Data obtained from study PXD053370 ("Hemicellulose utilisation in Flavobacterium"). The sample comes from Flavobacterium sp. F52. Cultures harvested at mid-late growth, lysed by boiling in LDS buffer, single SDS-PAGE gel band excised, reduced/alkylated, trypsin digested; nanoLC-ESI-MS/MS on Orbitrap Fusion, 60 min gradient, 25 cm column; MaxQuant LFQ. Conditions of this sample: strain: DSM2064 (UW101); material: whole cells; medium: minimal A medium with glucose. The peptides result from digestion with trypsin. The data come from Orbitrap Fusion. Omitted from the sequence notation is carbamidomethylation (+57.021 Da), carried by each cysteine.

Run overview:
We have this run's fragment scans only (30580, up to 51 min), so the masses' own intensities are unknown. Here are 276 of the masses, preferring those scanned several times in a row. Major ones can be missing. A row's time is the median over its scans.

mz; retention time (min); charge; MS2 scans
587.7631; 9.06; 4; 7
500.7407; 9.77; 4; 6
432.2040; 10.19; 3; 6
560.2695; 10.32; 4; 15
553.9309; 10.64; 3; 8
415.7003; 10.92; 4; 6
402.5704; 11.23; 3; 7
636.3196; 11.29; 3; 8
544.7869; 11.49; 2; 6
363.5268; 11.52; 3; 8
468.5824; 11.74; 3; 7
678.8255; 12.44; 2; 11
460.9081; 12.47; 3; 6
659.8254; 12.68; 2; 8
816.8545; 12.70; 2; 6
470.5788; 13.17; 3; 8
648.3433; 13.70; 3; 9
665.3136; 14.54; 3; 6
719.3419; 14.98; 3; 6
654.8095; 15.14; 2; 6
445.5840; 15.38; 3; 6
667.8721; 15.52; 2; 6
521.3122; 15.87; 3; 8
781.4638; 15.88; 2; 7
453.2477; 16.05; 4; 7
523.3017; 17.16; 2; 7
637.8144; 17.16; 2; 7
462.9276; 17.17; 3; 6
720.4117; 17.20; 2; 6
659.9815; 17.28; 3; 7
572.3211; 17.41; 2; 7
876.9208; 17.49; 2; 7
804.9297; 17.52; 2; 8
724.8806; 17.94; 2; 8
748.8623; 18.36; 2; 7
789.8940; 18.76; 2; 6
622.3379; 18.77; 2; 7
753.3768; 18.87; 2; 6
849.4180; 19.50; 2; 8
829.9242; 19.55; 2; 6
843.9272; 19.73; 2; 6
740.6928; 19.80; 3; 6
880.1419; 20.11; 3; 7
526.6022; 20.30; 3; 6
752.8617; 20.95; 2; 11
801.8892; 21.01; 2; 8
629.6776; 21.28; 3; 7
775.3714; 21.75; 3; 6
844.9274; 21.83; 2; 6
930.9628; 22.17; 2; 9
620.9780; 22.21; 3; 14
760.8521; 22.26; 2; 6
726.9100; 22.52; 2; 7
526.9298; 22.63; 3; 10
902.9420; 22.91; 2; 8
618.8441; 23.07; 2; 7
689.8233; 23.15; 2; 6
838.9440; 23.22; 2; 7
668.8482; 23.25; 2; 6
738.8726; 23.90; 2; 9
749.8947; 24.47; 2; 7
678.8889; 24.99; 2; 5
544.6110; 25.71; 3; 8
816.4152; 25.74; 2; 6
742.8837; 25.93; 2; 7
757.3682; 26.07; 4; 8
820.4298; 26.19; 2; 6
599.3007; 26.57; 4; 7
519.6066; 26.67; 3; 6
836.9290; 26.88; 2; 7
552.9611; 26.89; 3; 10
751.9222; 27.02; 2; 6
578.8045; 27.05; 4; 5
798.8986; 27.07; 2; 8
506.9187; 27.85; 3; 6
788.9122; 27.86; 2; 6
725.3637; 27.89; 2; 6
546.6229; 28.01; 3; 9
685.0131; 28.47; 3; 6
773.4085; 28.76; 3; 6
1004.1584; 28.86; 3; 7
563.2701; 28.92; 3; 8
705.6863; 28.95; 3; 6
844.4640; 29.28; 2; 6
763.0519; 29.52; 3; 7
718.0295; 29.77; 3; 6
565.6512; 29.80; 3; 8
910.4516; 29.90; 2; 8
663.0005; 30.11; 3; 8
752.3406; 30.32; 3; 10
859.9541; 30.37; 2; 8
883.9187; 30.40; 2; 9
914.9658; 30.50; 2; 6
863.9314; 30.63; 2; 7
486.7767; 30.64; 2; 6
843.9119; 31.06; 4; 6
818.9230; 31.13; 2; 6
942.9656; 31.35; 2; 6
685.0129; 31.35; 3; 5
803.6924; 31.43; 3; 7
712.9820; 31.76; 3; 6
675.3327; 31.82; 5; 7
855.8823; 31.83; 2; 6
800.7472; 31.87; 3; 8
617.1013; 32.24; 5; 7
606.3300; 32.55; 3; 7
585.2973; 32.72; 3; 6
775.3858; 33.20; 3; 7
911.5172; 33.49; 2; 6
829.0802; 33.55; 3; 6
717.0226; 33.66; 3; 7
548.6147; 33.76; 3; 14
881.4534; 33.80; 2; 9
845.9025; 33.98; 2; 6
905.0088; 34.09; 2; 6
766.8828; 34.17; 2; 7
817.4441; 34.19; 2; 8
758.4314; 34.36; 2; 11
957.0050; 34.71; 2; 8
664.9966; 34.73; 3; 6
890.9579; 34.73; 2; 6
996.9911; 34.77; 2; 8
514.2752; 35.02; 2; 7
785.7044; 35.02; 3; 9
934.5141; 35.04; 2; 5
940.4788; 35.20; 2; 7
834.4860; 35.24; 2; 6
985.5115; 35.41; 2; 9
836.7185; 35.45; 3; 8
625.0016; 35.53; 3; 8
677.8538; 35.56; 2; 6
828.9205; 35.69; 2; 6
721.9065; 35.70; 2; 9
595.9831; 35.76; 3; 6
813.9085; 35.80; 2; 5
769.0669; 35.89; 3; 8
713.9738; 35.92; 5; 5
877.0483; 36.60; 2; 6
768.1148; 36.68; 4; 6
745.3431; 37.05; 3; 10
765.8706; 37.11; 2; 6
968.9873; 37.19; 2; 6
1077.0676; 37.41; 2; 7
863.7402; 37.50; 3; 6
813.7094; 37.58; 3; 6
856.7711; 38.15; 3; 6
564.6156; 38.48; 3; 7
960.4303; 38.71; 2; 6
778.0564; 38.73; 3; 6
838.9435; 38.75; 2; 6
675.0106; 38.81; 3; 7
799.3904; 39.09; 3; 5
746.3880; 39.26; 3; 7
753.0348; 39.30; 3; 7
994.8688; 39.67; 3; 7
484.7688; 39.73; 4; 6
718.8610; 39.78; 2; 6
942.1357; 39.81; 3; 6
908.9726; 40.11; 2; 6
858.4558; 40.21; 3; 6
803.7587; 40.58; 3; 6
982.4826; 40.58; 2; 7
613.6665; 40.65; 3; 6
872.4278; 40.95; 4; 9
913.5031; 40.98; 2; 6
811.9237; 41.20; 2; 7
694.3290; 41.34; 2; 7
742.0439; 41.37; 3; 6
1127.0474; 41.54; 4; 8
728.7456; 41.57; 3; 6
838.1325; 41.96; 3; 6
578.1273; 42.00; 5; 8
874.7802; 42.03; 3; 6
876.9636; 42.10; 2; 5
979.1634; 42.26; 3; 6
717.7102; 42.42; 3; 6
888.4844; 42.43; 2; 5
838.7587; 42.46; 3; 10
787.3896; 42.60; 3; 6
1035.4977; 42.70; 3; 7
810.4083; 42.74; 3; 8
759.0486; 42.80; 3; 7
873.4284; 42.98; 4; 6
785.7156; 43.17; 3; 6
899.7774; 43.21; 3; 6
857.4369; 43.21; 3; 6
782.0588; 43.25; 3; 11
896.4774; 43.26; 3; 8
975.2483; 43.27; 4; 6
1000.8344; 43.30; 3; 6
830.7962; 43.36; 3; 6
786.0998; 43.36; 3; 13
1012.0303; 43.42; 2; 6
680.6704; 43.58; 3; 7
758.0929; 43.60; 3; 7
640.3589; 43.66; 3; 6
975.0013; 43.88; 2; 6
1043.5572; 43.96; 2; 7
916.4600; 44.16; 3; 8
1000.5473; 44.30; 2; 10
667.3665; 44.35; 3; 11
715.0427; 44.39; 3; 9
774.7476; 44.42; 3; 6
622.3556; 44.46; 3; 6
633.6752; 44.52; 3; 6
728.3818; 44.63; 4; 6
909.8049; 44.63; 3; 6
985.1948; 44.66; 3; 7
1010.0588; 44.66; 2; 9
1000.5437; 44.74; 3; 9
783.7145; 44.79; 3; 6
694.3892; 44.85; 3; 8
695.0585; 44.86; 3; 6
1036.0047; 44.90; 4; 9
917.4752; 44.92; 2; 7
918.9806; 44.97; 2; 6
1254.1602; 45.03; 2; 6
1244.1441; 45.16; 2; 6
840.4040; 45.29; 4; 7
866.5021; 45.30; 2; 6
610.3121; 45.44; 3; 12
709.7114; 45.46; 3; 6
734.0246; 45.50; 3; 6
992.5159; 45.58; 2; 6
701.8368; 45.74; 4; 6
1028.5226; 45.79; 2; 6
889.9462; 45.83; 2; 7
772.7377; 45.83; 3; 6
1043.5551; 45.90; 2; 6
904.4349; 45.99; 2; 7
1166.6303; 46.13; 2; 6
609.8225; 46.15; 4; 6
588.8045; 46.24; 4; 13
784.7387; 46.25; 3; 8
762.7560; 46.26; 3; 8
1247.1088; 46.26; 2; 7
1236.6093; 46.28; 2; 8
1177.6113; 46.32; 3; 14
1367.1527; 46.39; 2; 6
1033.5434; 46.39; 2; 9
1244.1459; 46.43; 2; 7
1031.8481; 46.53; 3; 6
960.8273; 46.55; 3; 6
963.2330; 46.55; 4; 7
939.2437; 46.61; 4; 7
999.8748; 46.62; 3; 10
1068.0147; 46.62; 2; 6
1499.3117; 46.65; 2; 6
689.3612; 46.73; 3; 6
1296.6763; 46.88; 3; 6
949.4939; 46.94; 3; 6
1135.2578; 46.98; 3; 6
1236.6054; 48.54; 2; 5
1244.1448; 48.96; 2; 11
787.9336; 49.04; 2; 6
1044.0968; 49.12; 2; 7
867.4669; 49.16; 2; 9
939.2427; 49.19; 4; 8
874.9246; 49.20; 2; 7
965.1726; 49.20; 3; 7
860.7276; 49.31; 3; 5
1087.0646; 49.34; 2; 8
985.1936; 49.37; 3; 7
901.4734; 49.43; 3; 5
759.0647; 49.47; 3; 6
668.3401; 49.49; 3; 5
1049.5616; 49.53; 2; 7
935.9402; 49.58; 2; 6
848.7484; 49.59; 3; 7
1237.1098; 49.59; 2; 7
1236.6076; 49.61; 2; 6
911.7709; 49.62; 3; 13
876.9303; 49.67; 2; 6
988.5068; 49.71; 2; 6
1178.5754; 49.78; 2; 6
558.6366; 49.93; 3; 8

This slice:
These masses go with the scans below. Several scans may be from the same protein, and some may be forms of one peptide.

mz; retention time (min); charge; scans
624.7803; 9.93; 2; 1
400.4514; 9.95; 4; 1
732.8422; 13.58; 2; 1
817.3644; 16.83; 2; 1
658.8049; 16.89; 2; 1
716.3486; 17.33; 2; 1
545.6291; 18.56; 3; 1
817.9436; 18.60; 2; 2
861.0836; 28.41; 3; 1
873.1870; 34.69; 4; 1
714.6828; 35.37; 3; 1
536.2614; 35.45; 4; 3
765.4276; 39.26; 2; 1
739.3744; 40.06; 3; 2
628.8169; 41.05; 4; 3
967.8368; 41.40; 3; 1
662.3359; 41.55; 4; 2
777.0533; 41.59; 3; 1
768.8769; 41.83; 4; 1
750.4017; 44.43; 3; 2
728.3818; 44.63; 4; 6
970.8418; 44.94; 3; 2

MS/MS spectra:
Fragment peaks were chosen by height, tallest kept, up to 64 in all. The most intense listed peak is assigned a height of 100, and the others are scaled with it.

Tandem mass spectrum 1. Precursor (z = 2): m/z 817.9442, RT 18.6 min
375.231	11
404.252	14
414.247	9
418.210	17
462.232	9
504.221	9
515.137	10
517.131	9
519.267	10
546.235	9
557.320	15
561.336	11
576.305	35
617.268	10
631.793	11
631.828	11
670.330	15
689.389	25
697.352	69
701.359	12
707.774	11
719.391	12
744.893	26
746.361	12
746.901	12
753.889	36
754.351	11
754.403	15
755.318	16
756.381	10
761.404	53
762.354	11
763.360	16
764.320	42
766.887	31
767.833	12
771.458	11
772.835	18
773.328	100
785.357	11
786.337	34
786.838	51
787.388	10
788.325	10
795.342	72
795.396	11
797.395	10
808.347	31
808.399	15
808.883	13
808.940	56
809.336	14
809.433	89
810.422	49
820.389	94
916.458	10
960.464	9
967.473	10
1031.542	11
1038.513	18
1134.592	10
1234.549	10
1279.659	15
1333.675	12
Identified fragments:
ion	m/z
y3-H2O	414.247
y5	576.305
y6	689.389
y12++	697.352
b6-NH3	701.359
b13++	744.893
y13++	761.404
parent-H2O++	808.940
parent-NH3++	809.433
y9	1031.542
y11	1279.659
First choice: IKNFTNEVISGERK
ID confidence: 0.99
Probably co-isolated: INFSHADYEGVKEK, 2+, precursor 818.90. Ions: b4 462.232, b6 670.330, b7 785.357, y8 967.473

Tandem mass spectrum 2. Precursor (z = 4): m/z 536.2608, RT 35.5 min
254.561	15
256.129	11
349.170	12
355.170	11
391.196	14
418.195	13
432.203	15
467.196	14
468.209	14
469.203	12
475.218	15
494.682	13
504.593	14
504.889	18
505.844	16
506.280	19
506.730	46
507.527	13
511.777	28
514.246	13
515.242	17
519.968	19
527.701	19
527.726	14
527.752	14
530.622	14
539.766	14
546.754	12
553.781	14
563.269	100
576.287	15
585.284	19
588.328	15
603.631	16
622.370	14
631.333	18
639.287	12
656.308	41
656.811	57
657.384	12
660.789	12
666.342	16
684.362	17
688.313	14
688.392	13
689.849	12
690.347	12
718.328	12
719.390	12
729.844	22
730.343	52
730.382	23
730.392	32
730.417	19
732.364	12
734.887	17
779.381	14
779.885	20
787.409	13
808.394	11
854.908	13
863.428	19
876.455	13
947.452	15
Identified fragments:
ion	m/z
y8++	506.730
b5	514.246
y9++	563.269
b6	585.284
y10++	656.308
y10++ 13C	656.811
b7-H2O	666.342
b7	684.362
y11++	729.844
y12++	779.381
y12++ 13C	779.885
y14-NH3++	854.908
y14++	863.428
First choice: LSDTPAVFWLDENRAHDR
ID confidence: 0.90

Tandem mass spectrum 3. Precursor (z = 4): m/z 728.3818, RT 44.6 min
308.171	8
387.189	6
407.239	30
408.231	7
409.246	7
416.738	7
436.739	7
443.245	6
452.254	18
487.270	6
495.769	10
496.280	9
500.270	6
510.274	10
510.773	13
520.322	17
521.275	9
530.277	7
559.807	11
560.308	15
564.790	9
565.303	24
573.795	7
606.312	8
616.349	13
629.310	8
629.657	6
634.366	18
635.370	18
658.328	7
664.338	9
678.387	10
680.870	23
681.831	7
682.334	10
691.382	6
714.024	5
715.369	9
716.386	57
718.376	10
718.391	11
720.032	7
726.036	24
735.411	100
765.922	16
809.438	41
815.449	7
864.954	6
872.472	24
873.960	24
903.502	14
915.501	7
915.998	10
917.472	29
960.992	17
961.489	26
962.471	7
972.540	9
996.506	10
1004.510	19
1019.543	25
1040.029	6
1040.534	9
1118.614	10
Identified fragments:
ion	m/z
b3	308.171
internal ESVA	387.189
b4	407.239
y7++	408.231
b8++	416.738
y8++	436.739
b9-H2O++	443.245
b9++	452.254
b10++	495.769
y9++	510.274
b5	520.322
b11-H2O++	530.277
y10++	559.807
y5	565.303
b12-H2O++	573.795
y11++	616.349
b6	634.366
y6	678.387
y12++	680.870
b14-H2O++	681.831
b14-H2O++ 13C	682.334
y13++	716.386
b7-NH3	718.391
y21+++	726.036
b7	735.411
y14++	765.922
y15++	809.438
y7	815.449
y16-H2O++	864.954
y8	872.472
y16++	873.960
b9	903.502
y17++	917.472
y18++	960.992
y18++ 13C	961.489
y19++	1004.510
y9	1019.543
y20++	1040.029
y20++ 13C	1040.534
y10	1118.614
First choice: GIHVINTPASSSESVAELVFGHLFSGVR
ID confidence: 0.99

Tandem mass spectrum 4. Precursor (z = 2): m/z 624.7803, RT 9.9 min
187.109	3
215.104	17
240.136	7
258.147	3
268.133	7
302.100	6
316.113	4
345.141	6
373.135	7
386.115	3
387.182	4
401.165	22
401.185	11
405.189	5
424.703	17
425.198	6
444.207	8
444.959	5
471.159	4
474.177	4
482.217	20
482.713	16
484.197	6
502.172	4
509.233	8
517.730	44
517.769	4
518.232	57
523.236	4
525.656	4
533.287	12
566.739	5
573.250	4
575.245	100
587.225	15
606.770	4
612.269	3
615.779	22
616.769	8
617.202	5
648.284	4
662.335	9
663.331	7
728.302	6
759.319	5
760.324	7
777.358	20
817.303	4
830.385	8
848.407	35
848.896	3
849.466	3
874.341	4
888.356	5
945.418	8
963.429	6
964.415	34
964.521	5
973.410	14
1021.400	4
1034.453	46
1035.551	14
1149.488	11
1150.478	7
Identified fragments:
ion	m/z
a2	187.109
b2	215.104
a3	258.147
b3-H2O	268.133
internal DAD	302.100
internal ADE	316.113
internal DADA	373.135
y3-H2O	387.182
b4	401.165
y7++	424.703
internal ADEK	444.207
y8++	482.217
y9++	517.730
y9++ 13C	518.232
y4	533.287
y10-NH3++	566.739
y10++	575.245
b6	587.225
parent-H2O++	615.779
y5	662.335
y6-NH3	760.324
y6	777.358
y7-H2O	830.385
y7	848.407
y8-H2O	945.418
y8	963.429
b9	973.410
y9	1034.453
y10	1149.488
First choice: VDADADEKEEK
ID confidence: 0.99

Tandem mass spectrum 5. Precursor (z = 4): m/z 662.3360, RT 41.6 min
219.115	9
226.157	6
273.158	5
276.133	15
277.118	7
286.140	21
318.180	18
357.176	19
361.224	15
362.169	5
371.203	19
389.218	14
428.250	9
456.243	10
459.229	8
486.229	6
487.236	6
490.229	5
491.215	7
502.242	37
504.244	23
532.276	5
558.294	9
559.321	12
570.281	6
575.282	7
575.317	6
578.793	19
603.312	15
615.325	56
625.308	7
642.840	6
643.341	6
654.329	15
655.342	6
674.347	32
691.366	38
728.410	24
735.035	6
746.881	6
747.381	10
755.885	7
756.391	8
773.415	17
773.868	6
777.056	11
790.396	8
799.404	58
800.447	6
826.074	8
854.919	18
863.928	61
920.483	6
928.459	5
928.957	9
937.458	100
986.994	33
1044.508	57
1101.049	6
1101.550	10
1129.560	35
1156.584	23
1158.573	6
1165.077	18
Identified fragments:
ion	m/z
internal FAG	276.133
internal FE	277.118
internal GLD	286.140
b3	318.180
internal AGLD	357.176
a4	361.224
internal DVF	362.169
y3	371.203
b4	389.218
internal DVFE	491.215
y4	502.242
b6	559.321
y10-NH3++	570.281
y10++	578.793
y5	615.325
y16+++	625.308
y11++	642.840
y11++ 13C	643.341
internal PKPEMA	654.329
internal PEMAIL	655.342
b7	674.347
y12++	691.366
y6	728.410
y13-H2O++	746.881
y13-NH3++	747.381
y13++	755.885
y13++ 13C	756.391
b8	773.415
y21+++	777.056
y14-H2O++	790.396
y14++	799.404
y22+++	826.074
y15-H2O++	854.919
y15++	863.928
b9	920.483
y16-H2O++	928.459
y16-H2O++ 13C	928.957
y16++	937.458
y17++	986.994
y18++	1044.508
y19++	1101.049
y19++ 13C	1101.550
y20++	1129.560
y10	1156.584
y21++	1165.077
First choice: VAFAGLDVFESEPKPEMAILMHSK
ID confidence: 0.99

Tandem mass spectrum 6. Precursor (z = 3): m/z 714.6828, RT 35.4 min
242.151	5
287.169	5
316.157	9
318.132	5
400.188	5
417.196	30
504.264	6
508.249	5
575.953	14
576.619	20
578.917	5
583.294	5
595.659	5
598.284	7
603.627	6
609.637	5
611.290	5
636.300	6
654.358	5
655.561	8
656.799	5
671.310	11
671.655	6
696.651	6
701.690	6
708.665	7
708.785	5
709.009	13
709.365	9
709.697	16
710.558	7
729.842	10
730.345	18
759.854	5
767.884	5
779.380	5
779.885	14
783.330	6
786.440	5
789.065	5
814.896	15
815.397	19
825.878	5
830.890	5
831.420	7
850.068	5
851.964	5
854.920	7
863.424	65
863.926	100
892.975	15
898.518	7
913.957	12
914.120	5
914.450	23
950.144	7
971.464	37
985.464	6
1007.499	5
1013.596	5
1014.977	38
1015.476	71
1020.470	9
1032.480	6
Same neutral mass as scan 2, at another charge and at about the same time. The peaks in common include that scan's y11++, y12++ and y14++.
Identified fragments:
ion	m/z
b4	417.196
y15+++	609.637
parent-NH3+++	709.009
y11++	729.842
y12++	779.380
y13++	814.896
y13++ 13C	815.397
b8	831.420
y14-NH3++	854.920
y14++	863.424
y14++ 13C	863.926
y15++	913.957
y16++	971.464
y17++	1014.977
y17++ 13C	1015.476
First choice: LSDTPAVFWLDENRAHDR
ID confidence: 0.90

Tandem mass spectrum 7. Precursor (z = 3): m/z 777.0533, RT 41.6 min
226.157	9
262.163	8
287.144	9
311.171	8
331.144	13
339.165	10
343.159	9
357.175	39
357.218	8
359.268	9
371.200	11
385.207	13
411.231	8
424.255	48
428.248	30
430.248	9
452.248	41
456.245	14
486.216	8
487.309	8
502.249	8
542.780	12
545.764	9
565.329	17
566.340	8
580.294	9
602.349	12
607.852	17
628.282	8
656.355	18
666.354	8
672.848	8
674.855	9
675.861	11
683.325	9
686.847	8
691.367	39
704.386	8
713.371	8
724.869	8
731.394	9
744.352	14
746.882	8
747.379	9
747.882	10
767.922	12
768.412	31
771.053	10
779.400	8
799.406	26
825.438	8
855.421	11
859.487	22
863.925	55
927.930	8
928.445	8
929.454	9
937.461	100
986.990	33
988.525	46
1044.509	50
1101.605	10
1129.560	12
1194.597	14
Compared with scan 5, this peptide measures about 317.18 Da lighter. Shared peaks include scan 5's y4, y12++, y14++, y15++, y16++, y17++, y18++ and y20++. Moved by the same mass: scan 5's b7 to 357.175 (b4 here), b8 to 456.245 (b5 here).
Identified fragments:
ion	m/z
b4-H2O	339.165
b4	357.175
y3	371.200
internal GLDV	385.207
a5	428.248
internal EPKP	452.248
b5	456.245
y4	502.249
y12++	691.367
y13-H2O++	746.882
y13-NH3++	747.379
y13-NH3++ 13C	747.882
parent-H2O+++	771.053
y14++	799.406
y15-NH3++	855.421
y15++	863.925
y16-H2O++	928.445
y16++	937.461
y17++	986.990
y18++	1044.509
y20++	1129.560
First choice: AGLDVFESEPKPEMAILMHSK
ID confidence: 0.90

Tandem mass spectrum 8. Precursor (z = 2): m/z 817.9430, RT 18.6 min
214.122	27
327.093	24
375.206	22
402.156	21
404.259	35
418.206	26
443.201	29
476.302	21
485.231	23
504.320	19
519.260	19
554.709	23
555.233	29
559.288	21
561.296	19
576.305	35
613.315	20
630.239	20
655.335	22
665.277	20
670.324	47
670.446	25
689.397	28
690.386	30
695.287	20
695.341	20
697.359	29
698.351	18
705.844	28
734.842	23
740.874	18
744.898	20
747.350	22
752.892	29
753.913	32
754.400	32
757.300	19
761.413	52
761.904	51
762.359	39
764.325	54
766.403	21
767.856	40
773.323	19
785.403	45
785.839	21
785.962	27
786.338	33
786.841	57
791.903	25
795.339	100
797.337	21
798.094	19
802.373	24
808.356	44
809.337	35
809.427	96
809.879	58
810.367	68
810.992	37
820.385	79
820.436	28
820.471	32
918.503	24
Same precursor as scan 1 and at about the same time. Shared peaks include that scan's b13++, y6, y12++ and y13++.
Identified fragments:
ion	m/z
y5-NH3	559.288
y6	689.397
y12++	697.359
b13++	744.898
y13-NH3++	752.892
y13++	761.413
First choice: IKNFTNEVISGERK
ID confidence: 0.90

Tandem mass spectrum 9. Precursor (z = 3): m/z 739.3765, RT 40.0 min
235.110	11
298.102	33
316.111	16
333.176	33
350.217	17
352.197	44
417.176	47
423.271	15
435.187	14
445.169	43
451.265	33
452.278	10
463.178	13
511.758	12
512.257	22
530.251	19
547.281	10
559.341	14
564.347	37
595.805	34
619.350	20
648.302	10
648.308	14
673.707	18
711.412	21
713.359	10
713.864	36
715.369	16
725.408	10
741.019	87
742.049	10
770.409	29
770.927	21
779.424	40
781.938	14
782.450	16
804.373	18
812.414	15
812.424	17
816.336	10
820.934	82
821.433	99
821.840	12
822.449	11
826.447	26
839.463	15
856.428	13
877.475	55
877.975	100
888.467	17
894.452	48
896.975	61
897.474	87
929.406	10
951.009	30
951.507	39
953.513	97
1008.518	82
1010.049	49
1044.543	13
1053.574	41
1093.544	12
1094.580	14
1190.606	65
Identified fragments:
ion	m/z
b3-H2O	298.102
b3	316.111
y3	333.176
internal LHV	350.217
internal TLH	352.197
a4	435.187
b4-H2O	445.169
internal TLHV	451.265
b4	463.178
y9++	511.758
y10++	547.281
y5	559.341
y11++	595.805
y13++	713.864
y14++	770.409
y7	779.424
y15-NH3++	812.424
y15++	820.934
y15++ 13C	821.433
y16++	877.475
y16++ 13C	877.975
y8	894.452
y17++	951.009
y17++ 13C	951.507
y18++	1008.518
y10	1093.544
y11	1190.606
First choice: EADFITLHVPAQDGYIIGEK
ID confidence: 0.99

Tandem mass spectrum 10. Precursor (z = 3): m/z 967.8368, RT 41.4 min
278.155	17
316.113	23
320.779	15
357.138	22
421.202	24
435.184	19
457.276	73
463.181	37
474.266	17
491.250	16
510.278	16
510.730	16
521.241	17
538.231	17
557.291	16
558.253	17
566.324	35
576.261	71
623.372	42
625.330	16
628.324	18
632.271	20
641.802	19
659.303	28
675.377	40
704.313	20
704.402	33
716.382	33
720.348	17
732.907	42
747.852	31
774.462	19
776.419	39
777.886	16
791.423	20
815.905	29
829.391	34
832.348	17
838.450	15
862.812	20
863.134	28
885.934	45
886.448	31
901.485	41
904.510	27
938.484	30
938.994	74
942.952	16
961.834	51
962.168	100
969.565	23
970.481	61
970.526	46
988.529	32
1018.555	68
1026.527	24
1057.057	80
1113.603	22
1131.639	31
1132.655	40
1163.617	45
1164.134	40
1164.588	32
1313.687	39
Against scan 9, this peptide measures about 685.38 Da heavier. The peaks in common include that scan's b3 and b4. Moved by the same mass, divided by the ion's charge: that scan's y3 to 1018.555 (y9 here), y11++ to 938.484 (y17++ here), y15++ to 1163.617 (y21++ here).
Identified fragments:
ion	m/z
y2	278.155
b3	316.113
a4	435.184
b4	463.181
b5-H2O	558.253
y10++	566.324
b5	576.261
b6-H2O	659.303
y6	704.402
y13++	732.907
b14++	747.852
b15++	829.391
b16++	885.934
y17++	938.484
parent-H2O+++	961.834
parent-NH3+++	962.168
y9	1018.555
b9	1026.527
y10	1131.639
y21++	1163.617
First choice: EADFITLHVPAQDGYIIGEKELAIMK
ID confidence: 0.90

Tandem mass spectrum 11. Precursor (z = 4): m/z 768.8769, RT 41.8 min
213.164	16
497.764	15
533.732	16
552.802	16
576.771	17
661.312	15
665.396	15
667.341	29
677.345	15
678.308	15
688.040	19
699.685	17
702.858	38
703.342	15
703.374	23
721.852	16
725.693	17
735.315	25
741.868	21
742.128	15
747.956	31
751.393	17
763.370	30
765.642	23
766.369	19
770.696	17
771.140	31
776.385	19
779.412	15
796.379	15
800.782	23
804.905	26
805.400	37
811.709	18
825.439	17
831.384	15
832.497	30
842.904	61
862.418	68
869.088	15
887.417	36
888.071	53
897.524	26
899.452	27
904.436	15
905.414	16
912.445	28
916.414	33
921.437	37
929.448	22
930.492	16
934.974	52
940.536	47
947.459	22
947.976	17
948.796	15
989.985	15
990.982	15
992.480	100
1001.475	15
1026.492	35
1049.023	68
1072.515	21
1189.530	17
Identified fragments:
ion	m/z
b2	213.164
y9++	552.802
y11++	667.341
y12++	702.858
y13++	776.385
y14-NH3++	796.379
y14++	804.905
y14++ 13C	805.400
y15++	862.418
y23+++	887.417
b8-NH3	912.445
y24+++	916.414
b8	929.448
y17++	947.459
y18++	990.982
y19++	1072.515
First choice: IVISPMCQYSAVDGFANDWHLVHLGSR
ID confidence: 0.90

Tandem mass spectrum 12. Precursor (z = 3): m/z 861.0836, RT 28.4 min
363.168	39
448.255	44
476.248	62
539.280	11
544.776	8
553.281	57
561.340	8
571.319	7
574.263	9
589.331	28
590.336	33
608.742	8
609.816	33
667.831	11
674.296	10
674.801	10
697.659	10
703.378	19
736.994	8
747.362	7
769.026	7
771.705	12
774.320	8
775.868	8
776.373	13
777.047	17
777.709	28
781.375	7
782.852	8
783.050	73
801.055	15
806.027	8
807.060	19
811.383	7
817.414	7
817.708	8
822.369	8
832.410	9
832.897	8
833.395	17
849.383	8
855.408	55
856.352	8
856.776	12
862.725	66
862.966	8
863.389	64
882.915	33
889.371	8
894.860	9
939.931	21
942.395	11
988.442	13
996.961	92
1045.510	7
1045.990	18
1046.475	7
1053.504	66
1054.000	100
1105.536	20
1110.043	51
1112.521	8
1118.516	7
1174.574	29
Identified fragments:
ion	m/z
b3	363.168
a4	448.255
b4	476.248
internal PSPEK	539.280
y9-NH3++	544.776
y9++	553.281
a5	561.340
b5-H2O	571.319
b5	589.331
y10++	609.816
b6	703.378
y20+++	783.050
b7	817.414
y14++	832.410
parent-NH3+++	855.408
y15++	882.915
y16++	939.931
y17-NH3++	988.442
y17++	996.961
y18++	1053.504
y18++ 13C	1054.000
y9	1105.536
y19++	1110.043
First choice: YAQILNNTNTDDIPSPEKEYQK
ID confidence: 0.90

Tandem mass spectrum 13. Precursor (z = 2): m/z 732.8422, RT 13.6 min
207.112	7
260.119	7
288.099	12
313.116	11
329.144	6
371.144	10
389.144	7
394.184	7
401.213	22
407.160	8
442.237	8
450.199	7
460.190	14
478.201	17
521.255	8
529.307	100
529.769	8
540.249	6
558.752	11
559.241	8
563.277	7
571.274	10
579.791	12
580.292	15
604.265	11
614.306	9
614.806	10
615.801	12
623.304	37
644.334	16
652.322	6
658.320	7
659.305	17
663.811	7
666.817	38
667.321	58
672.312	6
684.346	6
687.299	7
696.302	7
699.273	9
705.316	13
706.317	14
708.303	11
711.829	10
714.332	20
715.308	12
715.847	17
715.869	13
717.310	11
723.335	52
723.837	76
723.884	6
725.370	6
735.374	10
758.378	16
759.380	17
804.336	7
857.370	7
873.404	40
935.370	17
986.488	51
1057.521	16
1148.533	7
Identified fragments:
ion	m/z
b3-H2O	288.099
b4-H2O	389.144
b4	407.160
a5	450.199
b5-H2O	460.190
b5	478.201
y4	529.307
y10-NH3++	571.274
y10++	579.791
y10++ 13C	580.292
y11-H2O++	614.306
y11-H2O++ 13C	614.806
y11++	623.304
y5	644.334
y12-NH3++	658.320
y12++	666.817
y12++ 13C	667.321
b7	706.317
parent-H2O++	723.335
parent-NH3++	723.837
y6	758.378
y6 13C	759.380
y7	873.404
b9	935.370
y8	986.488
y9	1057.521
First choice: MSSTALDNDPERK isolated at M+1
ID confidence: 0.90

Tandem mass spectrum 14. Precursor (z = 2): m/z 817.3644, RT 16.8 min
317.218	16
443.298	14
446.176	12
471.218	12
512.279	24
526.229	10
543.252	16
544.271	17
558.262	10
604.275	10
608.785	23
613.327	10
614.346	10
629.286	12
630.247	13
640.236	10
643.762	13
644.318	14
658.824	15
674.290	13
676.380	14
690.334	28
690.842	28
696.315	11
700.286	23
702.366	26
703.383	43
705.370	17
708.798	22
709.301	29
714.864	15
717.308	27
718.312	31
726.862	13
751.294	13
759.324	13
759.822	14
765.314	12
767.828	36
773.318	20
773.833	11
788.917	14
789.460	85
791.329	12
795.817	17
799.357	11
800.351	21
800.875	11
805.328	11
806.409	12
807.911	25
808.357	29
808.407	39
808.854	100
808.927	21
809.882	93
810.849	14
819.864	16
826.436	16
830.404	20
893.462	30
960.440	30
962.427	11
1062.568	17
Identified fragments:
ion	m/z
y4	512.279
b5	543.252
y5	613.327
b6	674.290
y12-NH3++	708.798
y12-NH3++ 13C	709.301
y12++	717.308
y13-NH3++	759.324
y13-NH3++ 13C	759.822
y13++	767.828
b7	805.328
parent-H2O++	808.357
parent-NH3++	808.854
y8	960.440
First choice: VTNNNMMTDTHIDK
ID confidence: 0.99
Probably co-isolated: LDNQVHVGHDTVIGK, 2+, precursor 816.42. Ions: y3 317.218, b4 471.218, b7 806.409, y8 826.436, y10 1062.568

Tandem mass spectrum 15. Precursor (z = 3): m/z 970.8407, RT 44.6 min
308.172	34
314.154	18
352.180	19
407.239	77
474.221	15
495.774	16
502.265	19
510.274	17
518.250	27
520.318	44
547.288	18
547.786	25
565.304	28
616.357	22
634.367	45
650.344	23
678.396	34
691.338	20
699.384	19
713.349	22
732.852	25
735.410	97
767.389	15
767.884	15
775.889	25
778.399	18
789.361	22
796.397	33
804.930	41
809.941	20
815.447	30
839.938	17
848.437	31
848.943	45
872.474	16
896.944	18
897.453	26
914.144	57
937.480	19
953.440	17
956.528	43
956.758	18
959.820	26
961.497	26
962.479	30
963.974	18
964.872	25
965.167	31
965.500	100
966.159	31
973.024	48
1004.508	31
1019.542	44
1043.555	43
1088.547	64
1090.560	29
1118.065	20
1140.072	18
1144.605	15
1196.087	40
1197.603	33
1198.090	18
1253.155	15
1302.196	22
The same neutral mass as scan 3, in a different charge state and at about the same time. The peaks in common include scan 3's y5, y6, y7, y8, y9, y9++, y11++ and y19++.
Identified fragments:
ion	m/z
b3	308.172
b4	407.239
b10++	495.774
y9++	510.274
b5	520.318
y5-H2O	547.288
y5	565.304
y11++	616.357
b6	634.367
y6	678.396
b7	735.410
b16-NH3++	767.389
b16-NH3++ 13C	767.884
b16++	775.889
y7	815.447
y8	872.474
b18++	896.944
y26+++	914.144
b19-H2O++	937.480
parent-NH3+++	965.167
parent-NH3+++ 13C	965.500
y19++	1004.508
y9	1019.542
y21++	1088.547
y23++	1196.087
y25++	1302.196
First choice: GIHVINTPASSSESVAELVFGHLFSGVR
ID confidence: 0.99
Probably co-isolated: MLSIGFFTSPSQAVIWR, 2+, precursor 970.51. Ions: b5 502.265, b8 897.453, y8 956.528, y9 1043.555, y10 1144.605

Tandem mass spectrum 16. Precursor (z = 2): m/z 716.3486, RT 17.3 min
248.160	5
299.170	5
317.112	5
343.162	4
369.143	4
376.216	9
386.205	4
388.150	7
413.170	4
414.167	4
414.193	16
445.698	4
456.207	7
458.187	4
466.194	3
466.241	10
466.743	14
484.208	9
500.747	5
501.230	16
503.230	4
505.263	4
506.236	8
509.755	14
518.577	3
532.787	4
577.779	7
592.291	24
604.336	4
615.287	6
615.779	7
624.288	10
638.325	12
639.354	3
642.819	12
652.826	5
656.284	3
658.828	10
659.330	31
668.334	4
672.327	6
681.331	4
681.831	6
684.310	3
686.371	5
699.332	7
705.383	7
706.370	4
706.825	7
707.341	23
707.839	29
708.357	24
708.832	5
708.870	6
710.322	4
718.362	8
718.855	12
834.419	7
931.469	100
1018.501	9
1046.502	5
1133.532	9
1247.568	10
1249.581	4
Identified fragments:
ion	m/z
y2	248.160
b3	299.170
internal LND	343.162
y3	376.216
a4	386.205
b4	414.193
y8++	466.241
b5-NH3	484.208
y9-H2O++	500.747
b5	501.230
y4	505.263
y9++	509.755
y5	592.291
y11-H2O++	615.287
y11-NH3++	615.779
y11++	624.288
y12-NH3++	672.327
y6	705.383
parent-H2O++	707.341
parent-NH3++	707.839
y7	834.419
y8	931.469
y9	1018.501
y10	1133.532
y11	1247.568
First choice: ALNDSPEISEQTK
ID confidence: 0.99

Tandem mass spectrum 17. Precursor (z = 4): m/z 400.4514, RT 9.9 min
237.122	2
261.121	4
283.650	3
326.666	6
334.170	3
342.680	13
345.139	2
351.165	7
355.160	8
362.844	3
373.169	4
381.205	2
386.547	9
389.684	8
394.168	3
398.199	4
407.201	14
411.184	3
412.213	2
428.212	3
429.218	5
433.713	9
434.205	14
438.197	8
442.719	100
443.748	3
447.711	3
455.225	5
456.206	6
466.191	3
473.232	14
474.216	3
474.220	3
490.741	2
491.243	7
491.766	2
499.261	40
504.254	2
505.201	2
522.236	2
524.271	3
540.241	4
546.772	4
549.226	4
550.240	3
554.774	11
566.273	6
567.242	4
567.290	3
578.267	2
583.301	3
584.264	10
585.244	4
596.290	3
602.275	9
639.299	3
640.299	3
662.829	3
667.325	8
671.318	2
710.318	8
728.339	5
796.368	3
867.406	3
Identified fragments:
ion	m/z
y5-NH3++	334.170
y5++	342.680
internal DTQ	345.139
b3-H2O	355.160
b3	373.169
y6-H2O++	398.199
y6++	407.201
y3-NH3	429.218
y7-H2O++	433.713
y7-NH3++	434.205
y7++	442.719
b4-H2O	456.206
internal KDTQ	473.232
b4	474.220
y8-NH3++	490.741
y8++	499.261
y9-NH3++	554.774
y4-NH3	566.273
y4	583.301
b5-H2O	584.264
b5-NH3	585.244
b5	602.275
y5-NH3	667.325
y11++	671.318
y6-NH3	796.368
y7-NH3	867.406
First choice: EKDTQIAETHRDR
ID confidence: 0.99

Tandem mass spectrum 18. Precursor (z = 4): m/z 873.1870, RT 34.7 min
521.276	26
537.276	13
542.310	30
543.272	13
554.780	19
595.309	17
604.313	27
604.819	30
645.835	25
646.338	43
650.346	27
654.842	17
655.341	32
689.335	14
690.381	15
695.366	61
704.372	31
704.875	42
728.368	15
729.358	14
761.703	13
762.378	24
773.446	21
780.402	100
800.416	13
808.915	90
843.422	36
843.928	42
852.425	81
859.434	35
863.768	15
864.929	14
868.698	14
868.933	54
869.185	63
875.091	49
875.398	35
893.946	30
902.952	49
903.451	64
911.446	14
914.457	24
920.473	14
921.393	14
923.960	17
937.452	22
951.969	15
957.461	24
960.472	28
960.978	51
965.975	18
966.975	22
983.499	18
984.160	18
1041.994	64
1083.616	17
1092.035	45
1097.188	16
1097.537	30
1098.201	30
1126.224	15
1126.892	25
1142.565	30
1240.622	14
Identified fragments:
ion	m/z
y9++	542.310
b6	543.272
b11++	554.780
b12-H2O++	595.309
b12++	604.313
b12++ 13C	604.819
b13-H2O++	645.835
b13-NH3++	646.338
y11++	650.346
b13++	654.842
b14-H2O++	695.366
b14++	704.372
b14++ 13C	704.875
y20+++	761.703
y6	773.446
y13++	780.402
b8	800.416
y14++	808.915
b16++	843.422
y15-NH3++	843.928
y15++	852.425
y23+++	859.434
parent-H2O++++	868.698
parent-NH3++++	868.933
parent-NH3++++ 13C	869.185
b17++	893.946
y16++	902.952
y16++ 13C	903.451
b9	914.457
b18++	937.452
y17-NH3++	951.969
b19-NH3++	957.461
y17++	960.472
y17++ 13C	960.978
b19++	965.975
y18++	1041.994
y9	1083.616
y31+++	1126.224
First choice: LSN[Deamidated]GGIEKNPPVTVYDTSGPYTDPNVEIDIRK
ID confidence: 0.85

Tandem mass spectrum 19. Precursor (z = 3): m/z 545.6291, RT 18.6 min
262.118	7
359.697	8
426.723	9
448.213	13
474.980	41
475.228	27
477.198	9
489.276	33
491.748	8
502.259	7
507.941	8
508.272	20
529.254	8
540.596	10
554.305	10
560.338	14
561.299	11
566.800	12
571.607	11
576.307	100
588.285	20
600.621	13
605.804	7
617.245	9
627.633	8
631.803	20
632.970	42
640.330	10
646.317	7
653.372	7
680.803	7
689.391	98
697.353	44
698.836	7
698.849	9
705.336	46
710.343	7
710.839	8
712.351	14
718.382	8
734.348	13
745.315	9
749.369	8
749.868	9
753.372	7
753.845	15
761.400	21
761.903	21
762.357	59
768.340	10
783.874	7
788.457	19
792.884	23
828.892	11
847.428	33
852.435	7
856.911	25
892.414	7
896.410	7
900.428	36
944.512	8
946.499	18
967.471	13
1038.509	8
The same neutral mass as scan 8, at another charge and at about the same time. Shared peaks include that scan's y6, y12++ and y13++.
Identified fragments:
ion	m/z
b6++	359.697
y4	489.276
y10++	566.800
y5	576.307
y11++	640.330
y6	689.391
y12++	697.353
b6	718.382
y13++	761.400
y13++ 13C	761.903
y7	788.457
b7	847.428
b8	946.499
First choice: IKNFTNEVISGERK
ID confidence: 0.99

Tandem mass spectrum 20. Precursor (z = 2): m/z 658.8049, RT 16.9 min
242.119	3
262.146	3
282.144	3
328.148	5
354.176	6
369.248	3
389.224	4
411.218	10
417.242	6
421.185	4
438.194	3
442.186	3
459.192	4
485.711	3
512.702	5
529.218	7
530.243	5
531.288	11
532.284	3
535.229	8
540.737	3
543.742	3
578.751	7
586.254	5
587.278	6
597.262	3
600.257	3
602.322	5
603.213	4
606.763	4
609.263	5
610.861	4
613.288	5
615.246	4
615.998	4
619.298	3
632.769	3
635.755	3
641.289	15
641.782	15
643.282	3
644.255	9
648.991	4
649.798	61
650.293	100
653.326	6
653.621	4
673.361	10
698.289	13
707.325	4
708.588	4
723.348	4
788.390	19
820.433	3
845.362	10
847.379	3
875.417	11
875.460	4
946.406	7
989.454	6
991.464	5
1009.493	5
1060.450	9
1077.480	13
Identified fragments:
ion	m/z
b3-NH3	354.176
y3	421.185
y4	535.229
parent-H2O++	649.798
parent-NH3++	650.293
y5	698.289
y6	845.362
y7	946.406
y8	1060.450
First choice: QKNTFYNMDR
ID confidence: 0.99

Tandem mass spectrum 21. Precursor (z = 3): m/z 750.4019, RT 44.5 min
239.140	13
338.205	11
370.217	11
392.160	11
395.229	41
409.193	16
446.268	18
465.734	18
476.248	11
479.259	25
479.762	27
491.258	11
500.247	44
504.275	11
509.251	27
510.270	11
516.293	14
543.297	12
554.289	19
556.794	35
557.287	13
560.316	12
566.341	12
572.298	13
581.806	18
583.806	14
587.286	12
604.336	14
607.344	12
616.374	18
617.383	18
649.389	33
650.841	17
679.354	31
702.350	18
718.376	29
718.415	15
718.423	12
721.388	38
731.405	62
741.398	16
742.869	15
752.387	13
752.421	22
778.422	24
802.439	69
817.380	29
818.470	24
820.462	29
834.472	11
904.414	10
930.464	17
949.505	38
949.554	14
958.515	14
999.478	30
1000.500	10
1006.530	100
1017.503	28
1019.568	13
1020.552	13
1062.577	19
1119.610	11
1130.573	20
Identified fragments:
ion	m/z
b7++	409.193
y4	446.268
b8++	465.734
b9-H2O++	500.247
b9++	509.251
internal YRVP	516.293
b10-H2O++	556.794
b10-NH3++	557.287
y11++	560.316
y6	616.374
b12++	650.841
b6	702.350
y7	731.405
y8	802.439
b7	817.380
b8	930.464
y9	949.505
b9-H2O	999.478
y10	1006.530
b9	1017.503
y11	1119.610
b10	1130.573
First choice: GYRVPEDISIIGFADGILASR
ID confidence: 0.99

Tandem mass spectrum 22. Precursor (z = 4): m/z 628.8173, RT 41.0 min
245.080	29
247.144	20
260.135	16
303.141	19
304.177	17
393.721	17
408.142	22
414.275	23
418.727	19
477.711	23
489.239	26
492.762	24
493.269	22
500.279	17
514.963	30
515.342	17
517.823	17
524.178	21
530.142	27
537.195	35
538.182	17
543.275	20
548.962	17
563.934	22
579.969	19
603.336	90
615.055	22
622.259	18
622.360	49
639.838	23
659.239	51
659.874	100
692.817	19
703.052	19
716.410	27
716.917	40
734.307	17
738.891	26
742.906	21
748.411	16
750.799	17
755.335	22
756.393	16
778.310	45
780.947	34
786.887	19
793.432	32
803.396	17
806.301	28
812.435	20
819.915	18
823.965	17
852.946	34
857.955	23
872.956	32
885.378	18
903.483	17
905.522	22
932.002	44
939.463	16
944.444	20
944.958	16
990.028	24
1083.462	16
Identified fragments:
ion	m/z
b3	408.142
y10++	603.336
y11++	659.874
y14++	823.965
y15-NH3++	872.956
y7	905.522
y16++	932.002
First choice: YEDEITDSQIIGDKIFFLTHK
ID confidence: 0.90

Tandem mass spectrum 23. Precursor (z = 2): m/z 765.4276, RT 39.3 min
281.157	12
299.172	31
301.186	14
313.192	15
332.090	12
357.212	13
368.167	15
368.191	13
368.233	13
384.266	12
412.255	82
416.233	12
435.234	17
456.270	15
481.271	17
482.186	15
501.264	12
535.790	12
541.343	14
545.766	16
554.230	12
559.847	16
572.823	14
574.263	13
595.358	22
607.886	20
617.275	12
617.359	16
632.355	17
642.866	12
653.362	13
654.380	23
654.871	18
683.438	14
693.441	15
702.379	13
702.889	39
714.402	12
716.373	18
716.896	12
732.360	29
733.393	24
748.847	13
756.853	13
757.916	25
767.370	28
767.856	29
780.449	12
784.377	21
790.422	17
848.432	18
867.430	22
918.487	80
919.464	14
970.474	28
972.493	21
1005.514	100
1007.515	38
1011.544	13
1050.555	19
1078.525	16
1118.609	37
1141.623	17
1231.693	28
Identified fragments:
ion	m/z
b3-H2O	281.157
b3	299.172
internal LSVG	357.212
b4	412.255
y8++	416.233
y6	617.359
y13-H2O++	642.866
b8-H2O	780.449
y9	918.487
y10	1005.514
y11	1118.609
y12	1231.693
First choice: NIALISSVDNLSVGK
ID confidence: 0.90

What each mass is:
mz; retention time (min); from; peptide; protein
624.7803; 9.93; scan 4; VDADADEKEEK; -
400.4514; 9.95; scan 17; EKDTQIAETHRDR; -
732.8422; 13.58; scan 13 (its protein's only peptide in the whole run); MSSTALDNDPERK isolated at M+1; Short-chain dehydrogenase/reductase SDR (A0A444VT70) (rests on one peptide)
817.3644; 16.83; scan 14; VTNNNMMTDTHIDK; -
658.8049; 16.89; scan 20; QKNTFYNMDR; -
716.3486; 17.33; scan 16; ALNDSPEISEQTK; Periplasmic binding protein/LacI transcriptional regulator (A0A444VU81)
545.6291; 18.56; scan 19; IKNFTNEVISGERK; -
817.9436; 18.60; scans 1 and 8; IKNFTNEVISGERK; -
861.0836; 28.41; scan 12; YAQILNNTNTDDIPSPEKEYQK; -
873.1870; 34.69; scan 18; LSN[Deamidated]GGIEKNPPVTVYDTSGPYTDPNVEIDIRK; -
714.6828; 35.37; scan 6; LSDTPAVFWLDENRAHDR; -
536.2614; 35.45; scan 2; LSDTPAVFWLDENRAHDR; -
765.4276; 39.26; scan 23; NIALISSVDNLSVGK; Periplasmic binding protein/LacI transcriptional regulator (A0A444VU81)
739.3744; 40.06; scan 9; EADFITLHVPAQDGYIIGEK; D-isomer specific 2-hydroxyacid dehydrogenase (A0A444VTN4)
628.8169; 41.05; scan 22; YEDEITDSQIIGDKIFFLTHK; -
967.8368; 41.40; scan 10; EADFITLHVPAQDGYIIGEKELAIMK; D-isomer specific 2-hydroxyacid dehydrogenase (A0A444VTN4)
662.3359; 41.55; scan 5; VAFAGLDVFESEPKPEMAILMHSK; D-isomer specific 2-hydroxyacid dehydrogenase (A0A444VTN4)
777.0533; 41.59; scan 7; AGLDVFESEPKPEMAILMHSK; D-isomer specific 2-hydroxyacid dehydrogenase (A0A444VTN4)
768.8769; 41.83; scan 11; IVISPMCQYSAVDGFANDWHLVHLGSR; -
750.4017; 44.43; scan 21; GYRVPEDISIIGFADGILASR; Periplasmic binding protein/LacI transcriptional regulator (A0A444VU81)
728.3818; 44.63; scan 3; GIHVINTPASSSESVAELVFGHLFSGVR; D-isomer specific 2-hydroxyacid dehydrogenase (A0A444VTN4)
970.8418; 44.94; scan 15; GIHVINTPASSSESVAELVFGHLFSGVR; D-isomer specific 2-hydroxyacid dehydrogenase (A0A444VTN4)

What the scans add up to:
- Scans 3, 5, 7, 9, 10 and 15: 5 peptides of D-isomer specific 2-hydroxyacid dehydrogenase (NU08_3913, A0A444VTN4, Flavobacterium anhuiense). These scans cover residues 87-114, 209-234 and 262-285 of its 316 residues.
- Scans 16, 21 and 23: 3 peptides of Periplasmic binding protein/LacI transcriptional regulator (NU08_3787, A0A444VU81, Flavobacterium anhuiense). These scans cover residues 24-36, 186-200 and 265-285 of its 341 residues.